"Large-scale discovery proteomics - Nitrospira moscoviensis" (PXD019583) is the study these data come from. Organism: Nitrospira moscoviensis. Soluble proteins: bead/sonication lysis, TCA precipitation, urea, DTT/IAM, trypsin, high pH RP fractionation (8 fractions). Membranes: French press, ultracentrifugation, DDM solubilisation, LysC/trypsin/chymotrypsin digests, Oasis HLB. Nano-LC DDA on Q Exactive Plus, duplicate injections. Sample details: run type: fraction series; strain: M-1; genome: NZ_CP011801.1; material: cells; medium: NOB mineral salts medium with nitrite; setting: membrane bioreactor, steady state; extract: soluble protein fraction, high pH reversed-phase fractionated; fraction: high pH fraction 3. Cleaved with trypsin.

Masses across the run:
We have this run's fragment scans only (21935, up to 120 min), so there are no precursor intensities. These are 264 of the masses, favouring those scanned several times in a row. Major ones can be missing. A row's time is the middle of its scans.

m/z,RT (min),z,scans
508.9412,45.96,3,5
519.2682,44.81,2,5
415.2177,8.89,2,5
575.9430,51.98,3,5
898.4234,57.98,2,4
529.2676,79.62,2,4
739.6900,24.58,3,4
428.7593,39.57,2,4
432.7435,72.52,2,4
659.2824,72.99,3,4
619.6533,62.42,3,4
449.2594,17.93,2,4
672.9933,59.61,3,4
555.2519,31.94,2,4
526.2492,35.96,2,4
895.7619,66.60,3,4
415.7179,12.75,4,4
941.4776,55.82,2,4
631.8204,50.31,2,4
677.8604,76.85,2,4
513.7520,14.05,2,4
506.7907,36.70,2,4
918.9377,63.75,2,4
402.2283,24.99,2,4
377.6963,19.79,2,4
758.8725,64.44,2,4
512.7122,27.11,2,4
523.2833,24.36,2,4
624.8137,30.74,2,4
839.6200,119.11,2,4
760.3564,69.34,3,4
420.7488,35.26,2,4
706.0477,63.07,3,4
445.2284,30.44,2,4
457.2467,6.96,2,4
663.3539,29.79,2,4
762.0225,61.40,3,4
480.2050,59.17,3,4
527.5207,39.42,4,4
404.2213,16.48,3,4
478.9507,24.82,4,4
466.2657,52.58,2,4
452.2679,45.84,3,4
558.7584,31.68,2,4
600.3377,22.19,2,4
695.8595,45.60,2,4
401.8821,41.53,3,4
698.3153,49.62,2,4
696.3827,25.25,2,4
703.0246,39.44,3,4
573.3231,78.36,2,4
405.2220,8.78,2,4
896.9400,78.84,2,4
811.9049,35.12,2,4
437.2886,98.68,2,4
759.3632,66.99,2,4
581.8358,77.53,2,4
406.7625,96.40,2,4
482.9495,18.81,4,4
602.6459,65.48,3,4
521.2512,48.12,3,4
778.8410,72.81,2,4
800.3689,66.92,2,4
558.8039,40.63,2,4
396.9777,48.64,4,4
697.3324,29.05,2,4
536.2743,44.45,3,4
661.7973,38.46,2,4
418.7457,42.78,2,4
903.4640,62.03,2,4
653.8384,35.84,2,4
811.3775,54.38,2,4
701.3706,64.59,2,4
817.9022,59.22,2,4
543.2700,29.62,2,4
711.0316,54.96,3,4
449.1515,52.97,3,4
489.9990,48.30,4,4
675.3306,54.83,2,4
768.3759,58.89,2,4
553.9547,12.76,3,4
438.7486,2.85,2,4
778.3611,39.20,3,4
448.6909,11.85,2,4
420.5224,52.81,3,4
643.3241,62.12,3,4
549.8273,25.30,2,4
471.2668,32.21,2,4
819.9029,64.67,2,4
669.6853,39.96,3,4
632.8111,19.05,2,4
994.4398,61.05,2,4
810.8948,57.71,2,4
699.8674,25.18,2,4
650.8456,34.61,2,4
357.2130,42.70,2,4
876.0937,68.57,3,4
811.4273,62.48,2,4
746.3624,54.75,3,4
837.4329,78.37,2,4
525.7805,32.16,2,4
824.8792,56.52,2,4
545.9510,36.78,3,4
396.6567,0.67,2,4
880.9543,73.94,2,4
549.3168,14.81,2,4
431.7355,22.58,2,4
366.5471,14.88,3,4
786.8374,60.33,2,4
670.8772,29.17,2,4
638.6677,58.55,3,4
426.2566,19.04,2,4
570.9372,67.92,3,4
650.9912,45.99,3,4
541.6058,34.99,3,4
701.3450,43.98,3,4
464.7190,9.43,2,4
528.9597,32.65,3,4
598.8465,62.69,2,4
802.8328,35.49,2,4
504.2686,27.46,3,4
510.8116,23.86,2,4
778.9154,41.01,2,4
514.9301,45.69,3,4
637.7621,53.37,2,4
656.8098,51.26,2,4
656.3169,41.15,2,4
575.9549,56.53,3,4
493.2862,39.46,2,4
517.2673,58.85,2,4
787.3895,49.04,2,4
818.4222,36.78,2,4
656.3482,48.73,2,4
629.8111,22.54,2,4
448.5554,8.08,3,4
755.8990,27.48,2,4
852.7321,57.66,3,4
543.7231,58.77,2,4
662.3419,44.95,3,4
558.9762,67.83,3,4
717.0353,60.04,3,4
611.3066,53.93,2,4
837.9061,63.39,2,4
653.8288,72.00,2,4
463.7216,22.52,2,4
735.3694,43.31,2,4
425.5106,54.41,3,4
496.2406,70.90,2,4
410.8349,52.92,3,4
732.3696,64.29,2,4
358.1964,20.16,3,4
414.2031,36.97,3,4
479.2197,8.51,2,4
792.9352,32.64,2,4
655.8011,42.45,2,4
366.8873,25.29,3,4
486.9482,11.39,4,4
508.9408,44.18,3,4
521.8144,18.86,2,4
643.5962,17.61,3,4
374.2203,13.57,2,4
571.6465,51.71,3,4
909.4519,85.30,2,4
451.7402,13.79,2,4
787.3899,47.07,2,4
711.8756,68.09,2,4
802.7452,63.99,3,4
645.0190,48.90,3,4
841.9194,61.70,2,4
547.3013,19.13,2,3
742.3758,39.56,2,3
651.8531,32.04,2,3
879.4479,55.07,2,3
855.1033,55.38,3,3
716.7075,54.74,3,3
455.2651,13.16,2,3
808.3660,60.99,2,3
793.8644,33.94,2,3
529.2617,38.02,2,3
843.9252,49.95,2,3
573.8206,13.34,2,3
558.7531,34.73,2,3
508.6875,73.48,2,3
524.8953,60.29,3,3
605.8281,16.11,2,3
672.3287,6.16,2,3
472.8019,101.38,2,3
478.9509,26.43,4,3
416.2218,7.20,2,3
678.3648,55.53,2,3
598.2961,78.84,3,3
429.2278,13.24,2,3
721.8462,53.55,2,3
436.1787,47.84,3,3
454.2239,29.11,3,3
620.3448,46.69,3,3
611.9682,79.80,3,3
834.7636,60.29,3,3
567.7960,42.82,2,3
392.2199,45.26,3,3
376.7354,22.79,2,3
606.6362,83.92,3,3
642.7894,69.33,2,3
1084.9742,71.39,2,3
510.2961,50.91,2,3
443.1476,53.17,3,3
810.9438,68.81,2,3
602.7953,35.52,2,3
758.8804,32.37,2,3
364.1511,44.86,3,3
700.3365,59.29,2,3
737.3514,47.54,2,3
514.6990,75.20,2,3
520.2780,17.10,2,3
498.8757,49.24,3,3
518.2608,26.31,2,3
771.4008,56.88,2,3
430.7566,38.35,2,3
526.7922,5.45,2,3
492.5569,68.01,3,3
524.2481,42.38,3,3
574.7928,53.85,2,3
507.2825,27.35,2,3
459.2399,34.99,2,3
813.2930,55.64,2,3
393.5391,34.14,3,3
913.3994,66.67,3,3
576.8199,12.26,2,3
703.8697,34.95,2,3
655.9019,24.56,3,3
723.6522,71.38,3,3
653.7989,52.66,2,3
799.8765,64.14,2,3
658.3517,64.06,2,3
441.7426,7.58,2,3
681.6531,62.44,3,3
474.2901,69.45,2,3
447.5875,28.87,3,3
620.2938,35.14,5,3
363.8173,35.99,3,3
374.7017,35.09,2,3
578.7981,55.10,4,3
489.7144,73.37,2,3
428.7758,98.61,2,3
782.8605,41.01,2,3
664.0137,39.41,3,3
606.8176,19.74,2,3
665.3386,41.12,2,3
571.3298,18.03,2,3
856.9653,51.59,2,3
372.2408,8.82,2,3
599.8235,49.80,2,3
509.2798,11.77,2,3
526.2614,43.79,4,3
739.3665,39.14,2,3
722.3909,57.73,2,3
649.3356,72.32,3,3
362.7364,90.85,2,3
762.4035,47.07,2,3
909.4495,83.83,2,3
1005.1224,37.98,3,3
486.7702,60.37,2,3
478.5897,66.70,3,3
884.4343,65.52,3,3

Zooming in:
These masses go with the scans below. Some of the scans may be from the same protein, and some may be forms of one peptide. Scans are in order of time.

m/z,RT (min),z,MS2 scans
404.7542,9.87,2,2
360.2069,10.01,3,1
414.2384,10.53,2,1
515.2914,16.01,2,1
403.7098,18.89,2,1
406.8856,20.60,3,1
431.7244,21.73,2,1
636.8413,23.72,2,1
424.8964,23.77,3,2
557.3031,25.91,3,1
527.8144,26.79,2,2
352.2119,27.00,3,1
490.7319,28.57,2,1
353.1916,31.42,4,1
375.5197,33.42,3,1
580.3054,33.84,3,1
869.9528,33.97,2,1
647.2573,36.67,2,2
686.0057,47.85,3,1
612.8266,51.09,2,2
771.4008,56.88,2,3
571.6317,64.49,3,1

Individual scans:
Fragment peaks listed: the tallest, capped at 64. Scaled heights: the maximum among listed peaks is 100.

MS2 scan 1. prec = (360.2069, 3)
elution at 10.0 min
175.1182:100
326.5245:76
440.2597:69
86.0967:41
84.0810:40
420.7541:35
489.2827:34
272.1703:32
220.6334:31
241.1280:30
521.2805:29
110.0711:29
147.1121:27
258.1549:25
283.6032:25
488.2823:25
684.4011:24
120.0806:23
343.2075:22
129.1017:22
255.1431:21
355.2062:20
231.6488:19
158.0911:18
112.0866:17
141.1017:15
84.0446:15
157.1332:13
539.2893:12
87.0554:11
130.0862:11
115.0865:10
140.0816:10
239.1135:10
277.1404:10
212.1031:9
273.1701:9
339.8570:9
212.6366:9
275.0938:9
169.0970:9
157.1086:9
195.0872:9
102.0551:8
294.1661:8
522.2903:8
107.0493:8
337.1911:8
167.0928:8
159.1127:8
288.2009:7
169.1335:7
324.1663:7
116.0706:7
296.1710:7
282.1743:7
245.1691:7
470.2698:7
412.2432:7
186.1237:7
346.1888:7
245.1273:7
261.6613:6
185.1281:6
Peak identities: 175.1182 -> y(1)+, 326.5245 -> y(8)+++, 86.0967 -> Imm-L/I, 420.7541 -> y(7)++, 489.2827 -> y(8)++, 110.0711 -> Imm-H, 488.2823 -> y(4)+, 684.4011 -> y(6)+, 158.0911 -> y(1)-NH3+, 112.0866 -> Imm-R-NH3, 84.0446 -> Imm-E-H2O, 239.1135 -> b(2)+, 157.1086 -> y(1)-H2O+, 102.0551 -> Imm-E, 288.2009 -> y(2)+, 296.1710 -> b(5)++, 470.2698 -> y(4)-H2O+, 412.2432 -> y(7)-NH3++
Interpretation: THRPVEALR
Chance of being right: 99%
Other possibilities: n/a
Source protein: Uncharacterized protein (NITMOv2_4865, A0A0K2GJV2)
Probably co-isolated: TRPPSTPAPR/3 at m/z 360.54, with 258.1549 -> b(2)+, 272.1703 -> y(2)+, 343.2075 -> y(3)+, 355.2062 -> b(3)+, 440.2597 -> y(4)+, 539.2893 -> b(5)+

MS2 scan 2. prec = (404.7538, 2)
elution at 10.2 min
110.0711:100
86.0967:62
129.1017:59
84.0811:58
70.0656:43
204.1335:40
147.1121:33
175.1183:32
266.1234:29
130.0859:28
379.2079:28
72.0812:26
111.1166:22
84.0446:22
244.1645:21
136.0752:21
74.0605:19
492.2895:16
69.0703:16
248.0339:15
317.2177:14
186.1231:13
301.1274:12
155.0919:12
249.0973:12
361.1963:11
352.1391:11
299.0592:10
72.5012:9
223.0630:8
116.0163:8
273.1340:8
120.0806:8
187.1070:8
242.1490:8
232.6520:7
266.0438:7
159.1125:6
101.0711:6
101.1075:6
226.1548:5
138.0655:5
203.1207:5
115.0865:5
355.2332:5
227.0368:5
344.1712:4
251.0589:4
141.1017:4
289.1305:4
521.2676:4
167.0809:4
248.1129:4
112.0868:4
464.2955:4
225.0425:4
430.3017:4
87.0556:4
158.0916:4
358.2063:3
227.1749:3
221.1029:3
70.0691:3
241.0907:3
Peak identities: 110.0711 -> Imm-H, 86.0967 -> Imm-L/I, 129.1017 -> y(1)-H2O+, 84.0811 -> Imm-K-NH3, 204.1335 -> y(2)+, 147.1121 -> y(1)+, 266.1234 -> b(2)+, 130.0859 -> y(1)-NH3+, 379.2079 -> b(3)+, 84.0446 -> Imm-Q-NH3, 492.2895 -> b(4)+, 317.2177 -> y(3)+, 186.1231 -> y(2)-H2O+, 249.0973 -> b(2)-NH3+, 361.1963 -> b(3)-H2O+, 187.1070 -> y(2)-NH3+, 101.0711 -> Imm-Q, 101.1075 -> Imm-K, 355.2332 -> QII internal, 248.1129 -> b(2)-H2O+, 464.2955 -> a(4)+, 430.3017 -> y(4)+
Interpretation: HQIIIGK
Chance of being right: 99%
Other possibilities: n/a
Source protein: Phosphoglucosamine mutase (glmM, A0A0K2GC66)

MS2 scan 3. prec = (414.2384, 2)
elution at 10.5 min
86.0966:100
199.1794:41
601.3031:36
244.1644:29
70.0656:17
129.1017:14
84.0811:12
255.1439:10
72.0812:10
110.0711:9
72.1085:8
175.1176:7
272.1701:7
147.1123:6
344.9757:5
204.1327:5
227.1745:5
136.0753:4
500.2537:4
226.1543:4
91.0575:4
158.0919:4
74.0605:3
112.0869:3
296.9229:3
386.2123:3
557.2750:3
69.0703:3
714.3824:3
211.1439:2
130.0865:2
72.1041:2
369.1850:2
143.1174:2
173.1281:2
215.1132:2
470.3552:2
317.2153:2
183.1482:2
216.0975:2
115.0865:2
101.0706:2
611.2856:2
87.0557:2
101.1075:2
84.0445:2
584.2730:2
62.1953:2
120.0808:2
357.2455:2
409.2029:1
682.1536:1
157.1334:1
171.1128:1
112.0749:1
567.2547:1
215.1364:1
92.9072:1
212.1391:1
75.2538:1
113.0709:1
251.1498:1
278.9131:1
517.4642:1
Peak identities: 86.0966 -> Imm-L/I, 199.1794 -> a(2)+, 601.3031 -> y(5)+, 70.0656 -> Imm-P, 255.1439 -> y(2)-NH3+, 175.1176 -> y(1)+, 272.1701 -> y(2)+, 227.1745 -> b(2)+, 500.2537 -> y(4)+, 158.0919 -> y(1)-NH3+, 74.0605 -> Imm-T, 112.0869 -> Imm-R-NH3, 386.2123 -> y(3)+, 714.3824 -> y(6)+, 369.1850 -> y(3)-NH3+, 216.0975 -> TN internal, 87.0557 -> Imm-N, 584.2730 -> y(5)-NH3+, 215.1364 -> IT internal
Interpretation: LITNNPR
Chance of being right: 99%
Other possibilities: n/a
Source protein: Riboflavin biosynthesis protein RibBA (ribBA, A0A0K2G9V5)

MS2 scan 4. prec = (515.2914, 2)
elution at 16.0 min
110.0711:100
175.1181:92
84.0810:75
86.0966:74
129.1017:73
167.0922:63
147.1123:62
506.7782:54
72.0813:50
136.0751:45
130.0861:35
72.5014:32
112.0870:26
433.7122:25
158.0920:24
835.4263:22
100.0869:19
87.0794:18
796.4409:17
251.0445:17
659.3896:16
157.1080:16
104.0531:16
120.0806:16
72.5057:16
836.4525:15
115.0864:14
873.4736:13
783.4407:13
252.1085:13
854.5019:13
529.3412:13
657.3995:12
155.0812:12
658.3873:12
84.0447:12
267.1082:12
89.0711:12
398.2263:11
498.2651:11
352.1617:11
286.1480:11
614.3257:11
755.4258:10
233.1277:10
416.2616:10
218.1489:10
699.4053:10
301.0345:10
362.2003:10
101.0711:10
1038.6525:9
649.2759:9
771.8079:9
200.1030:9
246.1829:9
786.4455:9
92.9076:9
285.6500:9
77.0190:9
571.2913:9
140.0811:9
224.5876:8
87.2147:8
Peak identities: 175.1181 -> y(1)+, 86.0966 -> Imm-L/I, 506.7782 -> precursor-NH3++, 112.0870 -> Imm-R-NH3, 158.0920 -> y(1)-NH3+, 157.1080 -> y(1)-H2O+, 873.4736 -> y(8)+, 657.3995 -> y(6)+, 84.0447 -> Imm-E-H2O, 286.1480 -> y(3)-NH3+, 614.3257 -> b(5)+, 416.2616 -> y(4)+, 101.0711 -> Imm-Q, 786.4455 -> y(7)+
Interpretation: RSELQIGAR
Chance of being right: 99%
Other possibilities: n/a
Source protein: histidine kinase (NITMOv2_4093, A0A0K2GHQ3)

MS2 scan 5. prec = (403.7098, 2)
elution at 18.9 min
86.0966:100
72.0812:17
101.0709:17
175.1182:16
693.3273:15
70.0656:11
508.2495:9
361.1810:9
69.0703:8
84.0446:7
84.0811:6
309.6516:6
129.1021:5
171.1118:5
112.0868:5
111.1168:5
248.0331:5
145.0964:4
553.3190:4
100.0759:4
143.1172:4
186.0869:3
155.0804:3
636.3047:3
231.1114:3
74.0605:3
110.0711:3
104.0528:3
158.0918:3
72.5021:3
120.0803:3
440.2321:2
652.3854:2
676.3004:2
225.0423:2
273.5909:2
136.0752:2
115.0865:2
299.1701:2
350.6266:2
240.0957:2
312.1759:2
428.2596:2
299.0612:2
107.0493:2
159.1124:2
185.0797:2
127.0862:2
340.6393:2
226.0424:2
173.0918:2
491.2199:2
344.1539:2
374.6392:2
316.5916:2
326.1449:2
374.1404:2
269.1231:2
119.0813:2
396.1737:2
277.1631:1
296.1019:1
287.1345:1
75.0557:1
Peak identities: 86.0966 -> Imm-L/I, 101.0709 -> Imm-Q, 175.1182 -> y(1)+, 693.3273 -> y(6)+, 508.2495 -> y(4)+, 361.1810 -> y(3)+, 84.0446 -> Imm-E-H2O, 309.6516 -> y(5)-H2O++, 171.1118 -> b(2)+, 112.0868 -> Imm-R-NH3, 143.1172 -> a(2)+, 186.0869 -> GQ internal, 636.3047 -> y(5)+, 158.0918 -> y(1)-NH3+, 120.0803 -> Imm-F, 676.3004 -> y(6)-NH3+, 299.1701 -> b(3)+, 491.2199 -> y(4)-NH3+, 344.1539 -> y(3)-NH3+, 287.1345 -> y(2)-NH3+
Interpretation: IGQFGER
Chance of being right: 99%
Other possibilities: n/a
Source protein: histidine kinase (NITMOv2_4074, A0A0K2GHM6)

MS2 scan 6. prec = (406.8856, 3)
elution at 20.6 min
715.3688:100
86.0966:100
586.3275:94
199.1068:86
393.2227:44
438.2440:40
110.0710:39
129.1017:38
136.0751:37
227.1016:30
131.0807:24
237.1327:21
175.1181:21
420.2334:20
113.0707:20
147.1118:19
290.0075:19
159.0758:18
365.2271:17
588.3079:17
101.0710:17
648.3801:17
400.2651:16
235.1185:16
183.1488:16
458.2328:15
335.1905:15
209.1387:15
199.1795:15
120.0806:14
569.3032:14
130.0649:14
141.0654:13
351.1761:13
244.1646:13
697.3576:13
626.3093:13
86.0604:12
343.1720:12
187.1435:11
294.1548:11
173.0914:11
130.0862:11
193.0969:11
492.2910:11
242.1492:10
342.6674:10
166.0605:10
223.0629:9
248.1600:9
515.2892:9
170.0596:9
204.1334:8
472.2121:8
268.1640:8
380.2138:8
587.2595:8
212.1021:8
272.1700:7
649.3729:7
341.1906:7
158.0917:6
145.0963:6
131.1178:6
Peak identities: 393.2227 -> b(4)+, 110.0710 -> Imm-H, 129.1017 -> y(1)-H2O+, 136.0751 -> Imm-Y, 237.1327 -> b(2)+, 147.1118 -> y(1)+, 365.2271 -> a(4)+, 335.1905 -> y(3)+, 209.1387 -> a(2)+, 626.3093 -> y(6)+, 294.1548 -> b(3)+, 130.0862 -> y(1)-NH3+, 492.2910 -> b(5)+, 248.1600 -> y(2)+
Interpretation: HVGVVTGYASTK
Chance of being right: 99%
Other possibilities: n/a
Source protein: histidine kinase (NITMOv2_4074, A0A0K2GHM6)

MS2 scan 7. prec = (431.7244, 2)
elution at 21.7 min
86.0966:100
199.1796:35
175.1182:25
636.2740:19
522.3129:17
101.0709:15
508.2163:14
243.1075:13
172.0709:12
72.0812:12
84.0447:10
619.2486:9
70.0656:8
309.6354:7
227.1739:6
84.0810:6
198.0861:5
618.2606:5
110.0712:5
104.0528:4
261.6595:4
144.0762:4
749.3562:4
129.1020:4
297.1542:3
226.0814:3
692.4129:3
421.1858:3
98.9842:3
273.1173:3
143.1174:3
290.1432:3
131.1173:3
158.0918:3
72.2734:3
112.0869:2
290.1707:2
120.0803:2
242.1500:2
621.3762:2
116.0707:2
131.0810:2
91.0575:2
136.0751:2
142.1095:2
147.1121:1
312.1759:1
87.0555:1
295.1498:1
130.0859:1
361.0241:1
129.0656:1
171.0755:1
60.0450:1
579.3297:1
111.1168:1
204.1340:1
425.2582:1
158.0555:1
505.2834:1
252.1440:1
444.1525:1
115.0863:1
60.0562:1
Peak identities: 86.0966 -> Imm-L/I, 199.1796 -> a(2)+, 175.1182 -> y(1)+, 636.2740 -> y(5)+, 101.0709 -> Imm-Q, 508.2163 -> y(4)+, 84.0447 -> Imm-Q-NH3, 619.2486 -> y(5)-NH3+, 309.6354 -> y(5)-H2O++, 227.1739 -> b(2)+, 618.2606 -> y(5)-H2O+, 104.0528 -> Imm-M, 749.3562 -> y(6)+, 421.1858 -> y(3)+, 273.1173 -> y(2)-NH3+, 290.1432 -> y(2)+, 158.0918 -> y(1)-NH3+, 112.0869 -> Imm-R-NH3, 242.1500 -> LQ internal, 60.0450 -> Imm-S
Interpretation: LLQSMDR
Chance of being right: 99%
Other possibilities: n/a
Source protein: Uncharacterized protein (NITMOv2_4865, A0A0K2GJV2)

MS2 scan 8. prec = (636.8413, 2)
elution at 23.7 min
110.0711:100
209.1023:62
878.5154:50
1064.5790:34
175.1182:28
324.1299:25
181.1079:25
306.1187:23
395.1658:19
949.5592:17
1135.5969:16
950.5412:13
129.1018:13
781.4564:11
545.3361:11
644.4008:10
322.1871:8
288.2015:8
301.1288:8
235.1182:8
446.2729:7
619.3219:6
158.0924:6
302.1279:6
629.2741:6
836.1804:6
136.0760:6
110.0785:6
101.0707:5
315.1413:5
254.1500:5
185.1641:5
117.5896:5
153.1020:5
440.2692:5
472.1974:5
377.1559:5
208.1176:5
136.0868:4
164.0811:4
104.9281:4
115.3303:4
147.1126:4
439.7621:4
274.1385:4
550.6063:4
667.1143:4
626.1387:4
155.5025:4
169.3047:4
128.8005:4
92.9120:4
Peak identities: 110.0711 -> Imm-H, 209.1023 -> b(2)+, 878.5154 -> y(8)+, 1064.5790 -> y(10)+, 175.1182 -> y(1)+, 324.1299 -> b(3)+, 181.1079 -> a(2)+, 306.1187 -> b(3)-H2O+, 395.1658 -> b(4)+, 949.5592 -> y(9)+, 781.4564 -> y(7)+, 545.3361 -> y(5)+, 644.4008 -> y(6)+, 288.2015 -> y(2)+, 235.1182 -> PH internal, 446.2729 -> y(4)+, 158.0924 -> y(1)-NH3+, 629.2741 -> b(6)+, 315.1413 -> b(6)++, 377.1559 -> b(4)-H2O+, 439.7621 -> y(8)++
Interpretation: HADAPHVVASLR
Chance of being right: 99%
Other possibilities: n/a
Source protein: Putative Sugar nucleotidyltransferase (NITMOv2_0604, A0A0K2G7Y4)

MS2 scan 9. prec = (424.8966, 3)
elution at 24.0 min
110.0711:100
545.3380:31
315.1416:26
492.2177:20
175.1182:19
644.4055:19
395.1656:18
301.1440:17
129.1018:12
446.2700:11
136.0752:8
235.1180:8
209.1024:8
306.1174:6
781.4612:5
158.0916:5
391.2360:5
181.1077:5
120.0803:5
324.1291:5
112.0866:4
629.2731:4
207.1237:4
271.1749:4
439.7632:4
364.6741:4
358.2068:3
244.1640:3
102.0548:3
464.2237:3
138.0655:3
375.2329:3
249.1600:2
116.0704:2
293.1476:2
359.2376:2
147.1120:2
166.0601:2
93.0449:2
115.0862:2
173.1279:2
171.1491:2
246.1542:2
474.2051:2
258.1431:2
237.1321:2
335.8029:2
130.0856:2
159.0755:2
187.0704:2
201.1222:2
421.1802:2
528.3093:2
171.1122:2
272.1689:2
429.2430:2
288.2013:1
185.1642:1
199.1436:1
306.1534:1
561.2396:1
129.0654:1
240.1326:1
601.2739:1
Same neutral mass as scan 8, at another charge and at about the same time. Recurring here: that scan's b(6)++, y(1)+, y(2)+, y(4)+, y(5)+, y(6)+, y(7)+ and y(8)++.
Peak identities: 110.0711 -> Imm-H, 545.3380 -> y(5)+, 315.1416 -> b(6)++, 492.2177 -> b(5)+, 175.1182 -> y(1)+, 644.4055 -> y(6)+, 395.1656 -> b(4)+, 446.2700 -> y(4)+, 235.1180 -> PH internal, 209.1024 -> b(2)+, 306.1174 -> b(3)-H2O+, 781.4612 -> y(7)+, 158.0916 -> y(1)-NH3+, 391.2360 -> y(7)++, 181.1077 -> a(2)+, 324.1291 -> b(3)+, 112.0866 -> Imm-R-NH3, 629.2731 -> b(6)+, 207.1237 -> PH-CO internal, 271.1749 -> y(2)-NH3+, 439.7632 -> y(8)++, 364.6741 -> b(7)++, 358.2068 -> y(3)-NH3+, 464.2237 -> a(5)+, 375.2329 -> y(3)+, 173.1279 -> SL-CO internal, 171.1491 -> VV-CO internal, 474.2051 -> b(5)-H2O+, 258.1431 -> VAS internal, 237.1321 -> HV internal, 159.0755 -> AS internal, 187.0704 -> AD internal, 201.1222 -> SL internal, 421.1802 -> DAPH internal, 528.3093 -> y(5)-NH3+, 171.1122 -> VA internal, 429.2430 -> y(4)-NH3+, 288.2013 -> y(2)+, 199.1436 -> VV internal, 306.1534 -> APH internal, 240.1326 -> VAS-H2O internal
Interpretation: HADAPHVVASLR
Chance of being right: 99%
Other possibilities: n/a
Source protein: Putative Sugar nucleotidyltransferase (NITMOv2_0604, A0A0K2G7Y4)

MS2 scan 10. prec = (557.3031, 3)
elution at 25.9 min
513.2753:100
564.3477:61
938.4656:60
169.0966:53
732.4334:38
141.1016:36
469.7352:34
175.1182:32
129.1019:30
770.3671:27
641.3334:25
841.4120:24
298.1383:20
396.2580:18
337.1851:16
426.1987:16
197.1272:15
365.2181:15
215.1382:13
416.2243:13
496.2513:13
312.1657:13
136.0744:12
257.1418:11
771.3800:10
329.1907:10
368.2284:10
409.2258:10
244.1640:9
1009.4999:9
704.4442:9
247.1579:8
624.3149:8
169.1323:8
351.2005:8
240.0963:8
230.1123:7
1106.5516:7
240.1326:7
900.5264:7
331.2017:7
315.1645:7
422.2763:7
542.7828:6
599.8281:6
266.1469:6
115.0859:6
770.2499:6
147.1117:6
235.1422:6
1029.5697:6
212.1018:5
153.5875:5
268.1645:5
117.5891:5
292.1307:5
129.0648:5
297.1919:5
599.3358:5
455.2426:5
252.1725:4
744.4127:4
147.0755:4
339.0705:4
Peak identities: 513.2753 -> y(5)+, 564.3477 -> b(6)+, 938.4656 -> y(9)+, 169.0966 -> AP internal, 732.4334 -> b(8)+, 141.1016 -> AP-CO internal, 469.7352 -> y(9)++, 175.1182 -> y(1)+, 770.3671 -> y(7)+, 641.3334 -> y(6)+, 841.4120 -> y(8)+, 298.1383 -> PAE internal, 396.2580 -> b(4)+, 337.1851 -> PAPA internal, 426.1987 -> PAEQ internal, 197.1272 -> PV internal, 365.2181 -> APVP internal, 416.2243 -> y(4)+, 496.2513 -> y(5)-NH3+, 312.1657 -> y(3)-NH3+, 257.1418 -> y(5)++, 329.1907 -> y(3)+, 1009.4999 -> y(10)+, 704.4442 -> a(8)+, 247.1579 -> b(5)++, 169.1323 -> PV-CO internal, 1106.5516 -> y(11)+, 240.1326 -> APA internal, 900.5264 -> b(10)+, 331.2017 -> b(7)++, 266.1469 -> PAP internal, 1029.5697 -> b(11)+, 268.1645 -> APV internal, 297.1919 -> b(3)+
Interpretation: KAPVPAPAPAEQPSGPR
Chance of being right: 99%
Other possibilities: n/a
Source protein: Putative Response regulator (NITMOv2_1850, A0A0K2GBE2)

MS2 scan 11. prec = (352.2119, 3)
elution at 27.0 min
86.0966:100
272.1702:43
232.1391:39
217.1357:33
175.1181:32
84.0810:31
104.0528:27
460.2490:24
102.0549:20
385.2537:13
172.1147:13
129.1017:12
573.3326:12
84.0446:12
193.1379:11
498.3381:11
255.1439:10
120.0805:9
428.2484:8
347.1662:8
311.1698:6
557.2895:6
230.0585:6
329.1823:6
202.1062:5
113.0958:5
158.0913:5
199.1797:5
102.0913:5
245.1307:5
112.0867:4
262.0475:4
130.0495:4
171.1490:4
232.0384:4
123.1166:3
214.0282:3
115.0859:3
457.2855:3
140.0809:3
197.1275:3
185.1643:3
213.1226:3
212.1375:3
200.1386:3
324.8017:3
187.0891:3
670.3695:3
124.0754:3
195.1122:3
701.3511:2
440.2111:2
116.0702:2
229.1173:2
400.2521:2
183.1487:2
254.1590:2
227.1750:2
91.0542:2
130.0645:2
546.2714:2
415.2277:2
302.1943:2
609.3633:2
Peak identities: 86.0966 -> Imm-L/I, 272.1702 -> y(2)+, 175.1181 -> y(1)+, 84.0810 -> Imm-K-NH3, 102.0549 -> Imm-E, 385.2537 -> y(3)+, 84.0446 -> Imm-E-H2O, 498.3381 -> y(4)+, 255.1439 -> y(2)-NH3+, 428.2484 -> b(4)+, 311.1698 -> b(3)-H2O+, 557.2895 -> b(5)+, 329.1823 -> b(3)+, 158.0913 -> y(1)-NH3+, 199.1797 -> IL-CO internal, 112.0867 -> Imm-R-NH3, 200.1386 -> b(2)+, 670.3695 -> b(6)+, 229.1173 -> EV internal, 400.2521 -> a(4)+, 254.1590 -> y(2)-H2O+, 227.1750 -> IL internal, 609.3633 -> y(5)-H2O+
Interpretation: KAEVEILPR
Chance of being right: 99%
Other possibilities: n/a
Source protein: Putative Sugar nucleotidyltransferase (NITMOv2_0604, A0A0K2G7Y4)

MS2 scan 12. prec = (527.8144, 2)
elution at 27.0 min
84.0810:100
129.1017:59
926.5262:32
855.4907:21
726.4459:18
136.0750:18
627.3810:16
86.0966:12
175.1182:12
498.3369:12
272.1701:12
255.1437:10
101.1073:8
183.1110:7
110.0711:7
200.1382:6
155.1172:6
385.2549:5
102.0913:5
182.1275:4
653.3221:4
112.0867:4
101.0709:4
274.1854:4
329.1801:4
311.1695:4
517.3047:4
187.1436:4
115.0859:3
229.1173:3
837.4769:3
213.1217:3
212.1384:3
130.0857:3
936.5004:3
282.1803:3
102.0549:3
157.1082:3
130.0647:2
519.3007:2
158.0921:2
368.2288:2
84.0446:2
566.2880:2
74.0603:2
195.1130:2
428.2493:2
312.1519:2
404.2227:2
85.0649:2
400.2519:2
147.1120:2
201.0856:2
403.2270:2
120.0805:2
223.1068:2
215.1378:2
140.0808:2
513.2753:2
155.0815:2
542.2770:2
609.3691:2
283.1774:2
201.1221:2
Same neutral mass as scan 11, in a different charge state and at about the same time. Shared peaks include scan 11's b(2)+, b(3)+, b(4)+, y(1)+, y(2)+, y(3)+ and y(4)+.
Peak identities: 84.0810 -> Imm-K-NH3, 926.5262 -> y(8)+, 855.4907 -> y(7)+, 726.4459 -> y(6)+, 627.3810 -> y(5)+, 86.0966 -> Imm-L/I, 175.1182 -> y(1)+, 498.3369 -> y(4)+, 272.1701 -> y(2)+, 255.1437 -> y(2)-NH3+, 101.1073 -> a(1)+, 183.1110 -> b(2)-NH3+, 200.1382 -> b(2)+, 385.2549 -> y(3)+, 182.1275 -> b(2)-H2O+, 112.0867 -> Imm-R-NH3, 329.1801 -> b(3)+, 311.1695 -> b(3)-H2O+, 229.1173 -> EV internal, 837.4769 -> y(7)-H2O+, 102.0549 -> Imm-E, 157.1082 -> y(1)-H2O+, 519.3007 -> precursor-NH3++, 158.0921 -> y(1)-NH3+, 368.2288 -> y(3)-NH3+, 84.0446 -> Imm-E-H2O, 428.2493 -> b(4)+, 312.1519 -> b(3)-NH3+, 400.2519 -> a(4)+, 201.0856 -> AE internal, 609.3691 -> y(5)-H2O+, 201.1221 -> EV-CO internal
Interpretation: KAEVEILPR
Chance of being right: 99%
Other possibilities: n/a
Source protein: Putative Sugar nucleotidyltransferase (NITMOv2_0604, A0A0K2G7Y4)

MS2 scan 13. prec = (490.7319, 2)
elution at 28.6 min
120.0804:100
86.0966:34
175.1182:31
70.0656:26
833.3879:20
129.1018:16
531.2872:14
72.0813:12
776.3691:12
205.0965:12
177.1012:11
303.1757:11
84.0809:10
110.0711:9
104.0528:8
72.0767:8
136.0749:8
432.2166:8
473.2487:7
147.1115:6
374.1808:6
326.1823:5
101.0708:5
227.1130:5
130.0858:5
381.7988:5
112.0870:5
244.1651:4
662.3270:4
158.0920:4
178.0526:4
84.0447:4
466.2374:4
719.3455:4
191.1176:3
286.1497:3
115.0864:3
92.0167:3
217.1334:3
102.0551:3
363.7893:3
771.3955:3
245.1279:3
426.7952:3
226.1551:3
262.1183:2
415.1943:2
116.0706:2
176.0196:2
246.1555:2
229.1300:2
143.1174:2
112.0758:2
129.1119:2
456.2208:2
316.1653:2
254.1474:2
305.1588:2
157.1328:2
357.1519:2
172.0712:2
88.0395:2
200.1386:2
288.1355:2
Peak identities: 120.0804 -> Imm-F, 175.1182 -> y(1)+, 833.3879 -> y(9)+, 531.2872 -> y(5)+, 72.0813 -> Imm-V, 776.3691 -> y(8)+, 205.0965 -> b(2)+, 177.1012 -> a(2)+, 303.1757 -> y(3)+, 104.0528 -> Imm-M, 432.2166 -> y(4)+, 112.0870 -> Imm-R-NH3, 662.3270 -> y(6)+, 158.0920 -> y(1)-NH3+, 84.0447 -> Imm-E-H2O, 719.3455 -> y(7)+, 286.1497 -> y(3)-NH3+, 102.0551 -> Imm-E, 262.1183 -> b(3)+, 415.1943 -> y(4)-NH3+, 246.1555 -> y(2)+, 229.1300 -> y(2)-NH3+, 129.1119 -> Imm-R, 172.0712 -> GGG internal, 288.1355 -> GMV internal
Interpretation: FGGGMVEGAR
Chance of being right: 99%
Other possibilities: n/a
Source protein: Formate dehydrogenase, beta subunit (fdsB, A0A0K2GGX0)

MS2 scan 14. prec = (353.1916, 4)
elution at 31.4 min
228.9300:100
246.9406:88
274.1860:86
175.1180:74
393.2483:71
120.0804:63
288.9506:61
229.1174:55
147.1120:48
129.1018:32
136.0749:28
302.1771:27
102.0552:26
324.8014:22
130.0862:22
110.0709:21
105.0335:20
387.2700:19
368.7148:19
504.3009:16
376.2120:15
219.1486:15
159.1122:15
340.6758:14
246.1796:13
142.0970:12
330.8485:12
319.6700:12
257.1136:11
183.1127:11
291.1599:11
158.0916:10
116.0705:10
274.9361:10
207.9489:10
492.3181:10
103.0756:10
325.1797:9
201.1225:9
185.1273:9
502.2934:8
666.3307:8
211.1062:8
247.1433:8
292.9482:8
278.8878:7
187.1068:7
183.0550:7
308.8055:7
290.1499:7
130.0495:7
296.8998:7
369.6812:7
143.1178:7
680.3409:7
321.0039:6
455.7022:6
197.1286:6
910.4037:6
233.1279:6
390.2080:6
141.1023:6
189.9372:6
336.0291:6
Peak identities: 274.1860 -> y(2)+, 175.1180 -> y(1)+, 102.0552 -> Imm-E, 110.0709 -> Imm-H, 387.2700 -> y(3)+, 340.6758 -> b(6)++, 158.0916 -> y(1)-NH3+, 502.2934 -> y(4)+, 290.1499 -> b(5)++, 143.1178 -> a(2)+, 680.3409 -> b(6)+, 390.2080 -> b(7)++
Interpretation: IGHRDTVEDLVR
Chance of being right: 99%
Other possibilities: n/a
Source protein: Formyltetrahydrofolate deformylase (purU, A0A0K2G6V3)

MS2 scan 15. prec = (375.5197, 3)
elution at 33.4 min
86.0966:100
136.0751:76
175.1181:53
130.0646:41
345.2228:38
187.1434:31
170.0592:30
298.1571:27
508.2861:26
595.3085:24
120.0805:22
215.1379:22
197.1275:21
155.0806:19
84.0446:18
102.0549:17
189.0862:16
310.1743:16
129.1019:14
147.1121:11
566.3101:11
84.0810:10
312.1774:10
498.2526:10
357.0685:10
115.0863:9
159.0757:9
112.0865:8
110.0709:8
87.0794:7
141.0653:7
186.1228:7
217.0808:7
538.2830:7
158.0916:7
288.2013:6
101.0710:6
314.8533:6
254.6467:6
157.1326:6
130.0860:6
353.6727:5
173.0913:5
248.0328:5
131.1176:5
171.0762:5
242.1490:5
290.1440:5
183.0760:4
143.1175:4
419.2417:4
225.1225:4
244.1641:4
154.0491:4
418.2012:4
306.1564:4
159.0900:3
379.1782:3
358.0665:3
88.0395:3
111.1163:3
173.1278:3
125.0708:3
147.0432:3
Peak identities: 86.0966 -> Imm-L/I, 175.1181 -> y(1)+, 298.1571 -> y(4)++, 595.3085 -> y(4)+, 84.0446 -> Imm-E-H2O, 102.0549 -> a(1)+, 312.1774 -> y(2)+, 498.2526 -> y(3)+, 112.0865 -> Imm-R-NH3, 110.0709 -> Imm-H, 158.0916 -> y(1)-NH3+, 353.6727 -> y(5)-H2O++, 173.0913 -> a(2)+, 183.0760 -> b(2)-H2O+, 159.0900 -> Imm-W
Interpretation: EALSEPWHR
Chance of being right: 95%
Other possibilities: n/a
Source protein: 2Fe-2S ferredoxin (fdx, A0A0K2GIL7)

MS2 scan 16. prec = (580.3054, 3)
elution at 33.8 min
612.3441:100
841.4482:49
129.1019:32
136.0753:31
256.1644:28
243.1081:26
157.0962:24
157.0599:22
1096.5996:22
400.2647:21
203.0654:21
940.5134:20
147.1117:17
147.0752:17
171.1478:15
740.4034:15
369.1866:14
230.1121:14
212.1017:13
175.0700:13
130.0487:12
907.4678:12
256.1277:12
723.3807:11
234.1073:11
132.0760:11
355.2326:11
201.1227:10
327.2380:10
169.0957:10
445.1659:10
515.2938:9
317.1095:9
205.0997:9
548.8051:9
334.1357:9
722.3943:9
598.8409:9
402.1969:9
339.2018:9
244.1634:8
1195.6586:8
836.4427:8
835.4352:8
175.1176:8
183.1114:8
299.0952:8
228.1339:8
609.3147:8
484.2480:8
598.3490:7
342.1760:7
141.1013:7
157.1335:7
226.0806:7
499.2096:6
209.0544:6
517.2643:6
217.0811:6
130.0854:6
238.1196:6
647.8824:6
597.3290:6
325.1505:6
Peak identities: 612.3441 -> y(5)+, 841.4482 -> y(7)+, 129.1019 -> y(1)-H2O+, 256.1644 -> VVG internal, 243.1081 -> NQ internal, 157.0962 -> VG internal, 1096.5996 -> y(10)+, 400.2647 -> y(3)+, 203.0654 -> b(2)+, 940.5134 -> y(8)+, 147.1117 -> y(1)+, 740.4034 -> y(6)+, 369.1866 -> PDR internal, 230.1121 -> TQ internal, 212.1017 -> TQ-H2O internal, 175.0700 -> a(2)+, 723.3807 -> y(6)-NH3+, 355.2326 -> VVGV internal, 201.1227 -> VT internal, 445.1659 -> b(4)+, 515.2938 -> y(4)+, 317.1095 -> b(3)+, 548.8051 -> y(10)++, 722.3943 -> y(6)-H2O+, 244.1634 -> y(2)+, 1195.6586 -> y(11)+, 183.1114 -> VT-H2O internal, 299.0952 -> b(3)-H2O+, 228.1339 -> QV internal, 598.3490 -> y(11)++, 342.1760 -> NQV internal, 130.0854 -> y(1)-NH3+, 647.8824 -> y(12)++
Interpretation: SDNQVVGVVTQPDRPK
Chance of being right: 99%
Other possibilities: n/a
Source protein: Methionyl-tRNA formyltransferase (fmt, A0A0K2G7B3)

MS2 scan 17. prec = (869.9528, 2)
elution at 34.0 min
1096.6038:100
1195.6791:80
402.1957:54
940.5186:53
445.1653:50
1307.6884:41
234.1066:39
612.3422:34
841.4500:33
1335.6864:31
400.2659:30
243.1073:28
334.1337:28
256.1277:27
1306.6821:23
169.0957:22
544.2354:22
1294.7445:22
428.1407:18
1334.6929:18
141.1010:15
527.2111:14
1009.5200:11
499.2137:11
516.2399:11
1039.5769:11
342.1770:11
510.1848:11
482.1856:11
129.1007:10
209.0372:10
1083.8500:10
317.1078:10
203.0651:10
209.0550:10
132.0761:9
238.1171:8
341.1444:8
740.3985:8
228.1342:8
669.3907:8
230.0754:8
Same neutral mass as scan 16, in a different charge state and at about the same time. The peaks in common include scan 16's b(4)+, y(3)+, y(5)+, y(6)+, y(7)+, y(8)+, y(10)+ and y(11)+.
Peak identities: 1096.6038 -> y(10)+, 1195.6791 -> y(11)+, 940.5186 -> y(8)+, 445.1653 -> b(4)+, 612.3422 -> y(5)+, 841.4500 -> y(7)+, 400.2659 -> y(3)+, 243.1073 -> NQ internal, 544.2354 -> b(5)+, 1294.7445 -> y(12)+, 428.1407 -> b(4)-NH3+, 527.2111 -> b(5)-NH3+, 516.2399 -> a(5)+, 1039.5769 -> y(9)+, 342.1770 -> NQV internal, 129.1007 -> y(1)-H2O+, 317.1078 -> b(3)+, 203.0651 -> b(2)+, 341.1444 -> QPD internal, 740.3985 -> y(6)+, 228.1342 -> QV internal, 230.0754 -> DN internal
Interpretation: SDNQVVGVVTQPDRPK
Chance of being right: 99%
Other possibilities: n/a
Source protein: Methionyl-tRNA formyltransferase (fmt, A0A0K2G7B3)

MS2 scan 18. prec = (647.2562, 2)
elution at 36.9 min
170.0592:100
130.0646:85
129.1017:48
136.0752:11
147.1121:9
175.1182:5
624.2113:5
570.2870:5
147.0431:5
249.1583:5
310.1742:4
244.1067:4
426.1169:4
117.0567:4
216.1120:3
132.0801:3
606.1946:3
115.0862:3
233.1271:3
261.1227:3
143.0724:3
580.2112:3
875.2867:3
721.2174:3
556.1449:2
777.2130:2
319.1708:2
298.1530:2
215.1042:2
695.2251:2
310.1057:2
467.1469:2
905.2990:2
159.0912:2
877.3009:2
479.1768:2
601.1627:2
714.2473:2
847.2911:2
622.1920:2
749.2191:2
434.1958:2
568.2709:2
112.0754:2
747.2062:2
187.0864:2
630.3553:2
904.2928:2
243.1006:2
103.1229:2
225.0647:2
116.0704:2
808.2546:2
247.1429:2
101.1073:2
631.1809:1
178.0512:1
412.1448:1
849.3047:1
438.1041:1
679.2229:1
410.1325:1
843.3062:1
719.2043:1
Peak identities: none
Interpretation: not identified

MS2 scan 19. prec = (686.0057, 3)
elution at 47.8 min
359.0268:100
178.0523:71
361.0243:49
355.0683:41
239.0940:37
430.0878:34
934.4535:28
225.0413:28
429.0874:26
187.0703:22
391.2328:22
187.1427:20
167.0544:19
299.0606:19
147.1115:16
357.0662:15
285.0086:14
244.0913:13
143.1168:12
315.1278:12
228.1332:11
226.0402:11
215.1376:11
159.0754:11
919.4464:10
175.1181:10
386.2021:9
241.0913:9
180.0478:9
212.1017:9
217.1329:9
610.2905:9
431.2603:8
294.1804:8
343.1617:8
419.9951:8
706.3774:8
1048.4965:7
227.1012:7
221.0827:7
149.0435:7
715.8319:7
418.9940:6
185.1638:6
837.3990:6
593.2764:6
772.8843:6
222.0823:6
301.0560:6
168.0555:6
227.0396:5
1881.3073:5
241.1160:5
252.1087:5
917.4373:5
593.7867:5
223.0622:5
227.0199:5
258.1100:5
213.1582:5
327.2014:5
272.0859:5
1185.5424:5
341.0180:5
Peak identities: 934.4535 -> y(8)+, 187.0703 -> b(2)+, 147.1115 -> y(1)+, 315.1278 -> b(4)+, 159.0754 -> a(2)+, 610.2905 -> b(13)++, 431.2603 -> y(4)+, 1048.4965 -> y(9)+, 715.8319 -> y(13)++, 837.3990 -> y(7)+, 593.2764 -> y(10)++, 917.4373 -> y(8)-NH3+, 258.1100 -> b(3)+, 1185.5424 -> y(10)+
Interpretation: ADAGVVISASHNPYQDNGIK
Chance of being right: 99%
Other possibilities: n/a
Source protein: Phosphoglucosamine mutase (glmM, A0A0K2GC66)

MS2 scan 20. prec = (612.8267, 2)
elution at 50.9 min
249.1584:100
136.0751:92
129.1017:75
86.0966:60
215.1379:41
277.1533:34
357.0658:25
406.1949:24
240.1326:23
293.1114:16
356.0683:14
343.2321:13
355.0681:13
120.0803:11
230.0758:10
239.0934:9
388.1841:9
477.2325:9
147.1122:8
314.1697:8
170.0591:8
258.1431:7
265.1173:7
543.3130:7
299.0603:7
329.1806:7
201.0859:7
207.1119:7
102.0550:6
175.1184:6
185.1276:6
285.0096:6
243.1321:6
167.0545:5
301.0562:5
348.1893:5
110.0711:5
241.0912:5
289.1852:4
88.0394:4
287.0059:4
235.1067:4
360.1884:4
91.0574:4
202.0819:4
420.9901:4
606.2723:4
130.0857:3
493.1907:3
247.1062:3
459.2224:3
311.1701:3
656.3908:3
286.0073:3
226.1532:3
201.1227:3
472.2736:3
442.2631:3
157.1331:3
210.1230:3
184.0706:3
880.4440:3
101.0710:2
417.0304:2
Peak identities: 249.1584 -> a(2)+, 136.0751 -> Imm-Y, 86.0966 -> Imm-L/I, 215.1379 -> y(2)+, 277.1533 -> b(2)+, 406.1949 -> b(3)+, 240.1326 -> EK-H2O internal, 293.1114 -> EY internal, 343.2321 -> y(3)+, 388.1841 -> b(3)-H2O+, 477.2325 -> EYIA internal, 314.1697 -> IAE internal, 258.1431 -> EK internal, 265.1173 -> EY-CO internal, 543.3130 -> y(5)+, 329.1806 -> AEK internal, 201.0859 -> AE internal, 102.0550 -> Imm-E, 185.1276 -> IA internal, 243.1321 -> IE internal, 348.1893 -> YIA internal, 311.1701 -> AEK-H2O internal, 656.3908 -> y(6)+, 226.1532 -> KP internal, 472.2736 -> y(4)+, 442.2631 -> IAEK internal, 157.1331 -> IA-CO internal
Interpretation: YIEYIAEKPV
Chance of being right: 99%
Other possibilities: n/a
Source protein: Uncharacterized protein (NITMOv2_0320, A0A0K2G727)

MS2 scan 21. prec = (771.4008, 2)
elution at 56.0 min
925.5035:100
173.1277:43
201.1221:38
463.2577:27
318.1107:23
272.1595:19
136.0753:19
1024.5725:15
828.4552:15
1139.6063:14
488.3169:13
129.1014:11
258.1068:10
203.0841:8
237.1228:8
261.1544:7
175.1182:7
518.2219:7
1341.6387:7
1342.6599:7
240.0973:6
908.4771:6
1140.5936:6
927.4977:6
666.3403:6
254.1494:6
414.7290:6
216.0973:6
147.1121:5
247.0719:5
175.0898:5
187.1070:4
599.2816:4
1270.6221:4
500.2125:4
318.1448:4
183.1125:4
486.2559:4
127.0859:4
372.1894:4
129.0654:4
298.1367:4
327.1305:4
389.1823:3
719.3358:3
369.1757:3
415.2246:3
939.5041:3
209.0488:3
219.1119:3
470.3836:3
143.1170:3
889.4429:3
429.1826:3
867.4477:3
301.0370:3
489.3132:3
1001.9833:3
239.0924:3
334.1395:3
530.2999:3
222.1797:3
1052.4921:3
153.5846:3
Peak identities: 925.5035 -> y(8)+, 173.1277 -> a(2)+, 201.1221 -> b(2)+, 463.2577 -> y(8)++, 318.1107 -> AMD internal, 272.1595 -> b(3)+, 1024.5725 -> y(9)+, 828.4552 -> y(7)+, 1139.6063 -> y(10)+, 488.3169 -> y(4)+, 203.0841 -> AM internal, 175.1182 -> y(1)+, 518.2219 -> b(5)+, 908.4771 -> y(8)-NH3+, 254.1494 -> b(3)-H2O+, 414.7290 -> y(7)++, 247.0719 -> MD internal, 175.0898 -> AM-CO internal, 599.2816 -> b(6)-H2O+, 1270.6221 -> y(11)+, 500.2125 -> b(5)-H2O+, 183.1125 -> b(2)-H2O+
Interpretation: TVAMDVPPQDVITR
Chance of being right: 99%
Other possibilities: n/a
Source protein: Protein QmcA (NITMOv2_0375, A0A0K2G754)

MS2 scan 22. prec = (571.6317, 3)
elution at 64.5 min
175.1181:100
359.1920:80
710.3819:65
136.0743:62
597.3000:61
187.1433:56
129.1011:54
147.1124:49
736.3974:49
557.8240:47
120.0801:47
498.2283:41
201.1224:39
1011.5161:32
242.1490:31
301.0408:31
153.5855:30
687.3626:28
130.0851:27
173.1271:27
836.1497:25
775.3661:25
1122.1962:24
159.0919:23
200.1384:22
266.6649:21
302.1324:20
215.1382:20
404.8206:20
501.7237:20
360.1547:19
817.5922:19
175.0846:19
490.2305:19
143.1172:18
Peak identities: 359.1920 -> y(3)+, 710.3819 -> b(6)+, 597.3000 -> b(5)+, 129.1011 -> y(1)-H2O+, 147.1124 -> y(1)+, 498.2283 -> b(4)+, 1011.5161 -> b(9)+, 130.0851 -> y(1)-NH3+, 302.1324 -> VSD internal, 490.2305 -> y(4)+
Interpretation: ERPDVIVSDVIMPDK
Chance of being right: 99%
Other possibilities: n/a
Source protein: Putative Response regulator (NITMOv2_1850, A0A0K2GBE2)

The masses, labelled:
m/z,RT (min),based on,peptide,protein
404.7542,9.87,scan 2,HQIIIGK,glmM
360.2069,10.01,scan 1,THRPVEALR,Uncharacterized protein (A0A0K2GJV2)
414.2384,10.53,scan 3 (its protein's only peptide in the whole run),LITNNPR,ribBA (rests on one peptide)
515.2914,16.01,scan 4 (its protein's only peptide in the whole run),RSELQIGAR,histidine kinase (A0A0K2GHQ3) (rests on one peptide)
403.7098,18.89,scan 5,IGQFGER,histidine kinase (A0A0K2GHM6)
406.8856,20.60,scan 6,HVGVVTGYASTK,histidine kinase (A0A0K2GHM6)
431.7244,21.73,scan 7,LLQSMDR,Uncharacterized protein (A0A0K2GJV2)
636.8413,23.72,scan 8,HADAPHVVASLR,Putative Sugar nucleotidyltransferase (A0A0K2G7Y4)
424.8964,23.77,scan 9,HADAPHVVASLR,Putative Sugar nucleotidyltransferase (A0A0K2G7Y4)
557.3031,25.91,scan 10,KAPVPAPAPAEQPSGPR,Putative Response regulator (A0A0K2GBE2)
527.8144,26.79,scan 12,KAEVEILPR,Putative Sugar nucleotidyltransferase (A0A0K2G7Y4)
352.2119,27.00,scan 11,KAEVEILPR,Putative Sugar nucleotidyltransferase (A0A0K2G7Y4)
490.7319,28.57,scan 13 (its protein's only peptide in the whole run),FGGGMVEGAR,fdsB (rests on one peptide)
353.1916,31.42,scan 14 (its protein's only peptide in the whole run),IGHRDTVEDLVR,purU (rests on one peptide)
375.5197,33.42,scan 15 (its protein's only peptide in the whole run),EALSEPWHR,fdx (rests on one peptide)
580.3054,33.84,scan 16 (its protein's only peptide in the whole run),SDNQVVGVVTQPDRPK,fmt (rests on one peptide)
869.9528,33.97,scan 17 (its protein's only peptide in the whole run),SDNQVVGVVTQPDRPK,fmt (rests on one peptide)
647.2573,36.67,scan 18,not assigned,-
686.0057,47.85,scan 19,ADAGVVISASHNPYQDNGIK,glmM
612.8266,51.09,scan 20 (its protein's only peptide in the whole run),YIEYIAEKPV,Uncharacterized protein (A0A0K2G727) (rests on one peptide)
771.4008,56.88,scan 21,TVAMDVPPQDVITR,Protein QmcA (A0A0K2G754)
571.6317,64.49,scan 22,ERPDVIVSDVIMPDK,Putative Response regulator (A0A0K2GBE2)

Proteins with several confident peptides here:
- Scans 1 and 7: 2 peptides of Uncharacterized protein (NITMOv2_4865, A0A0K2GJV2). These scans cover residues 16-24 and 103-109 of its 113 residues.
- Scans 2 and 19: 2 peptides of Phosphoglucosamine mutase (glmM, A0A0K2GC66). These scans cover residues 50-56 and 100-119 of its 457 residues.
- Scans 5 and 6: 2 peptides of histidine kinase (NITMOv2_4074, A0A0K2GHM6). These scans cover residues 263-274 and 633-639 of its 1034 residues.
- Scans 8, 9, 11 and 12: 2 peptides of Putative Sugar nucleotidyltransferase (NITMOv2_0604, A0A0K2G7Y4). These scans cover residues 173-184 and 230-238 of its 239 residues.
- Scans 10 and 22: 2 peptides of Putative Response regulator (NITMOv2_1850, A0A0K2GBE2). These scans cover residues 44-58 and 133-149 of its 428 residues.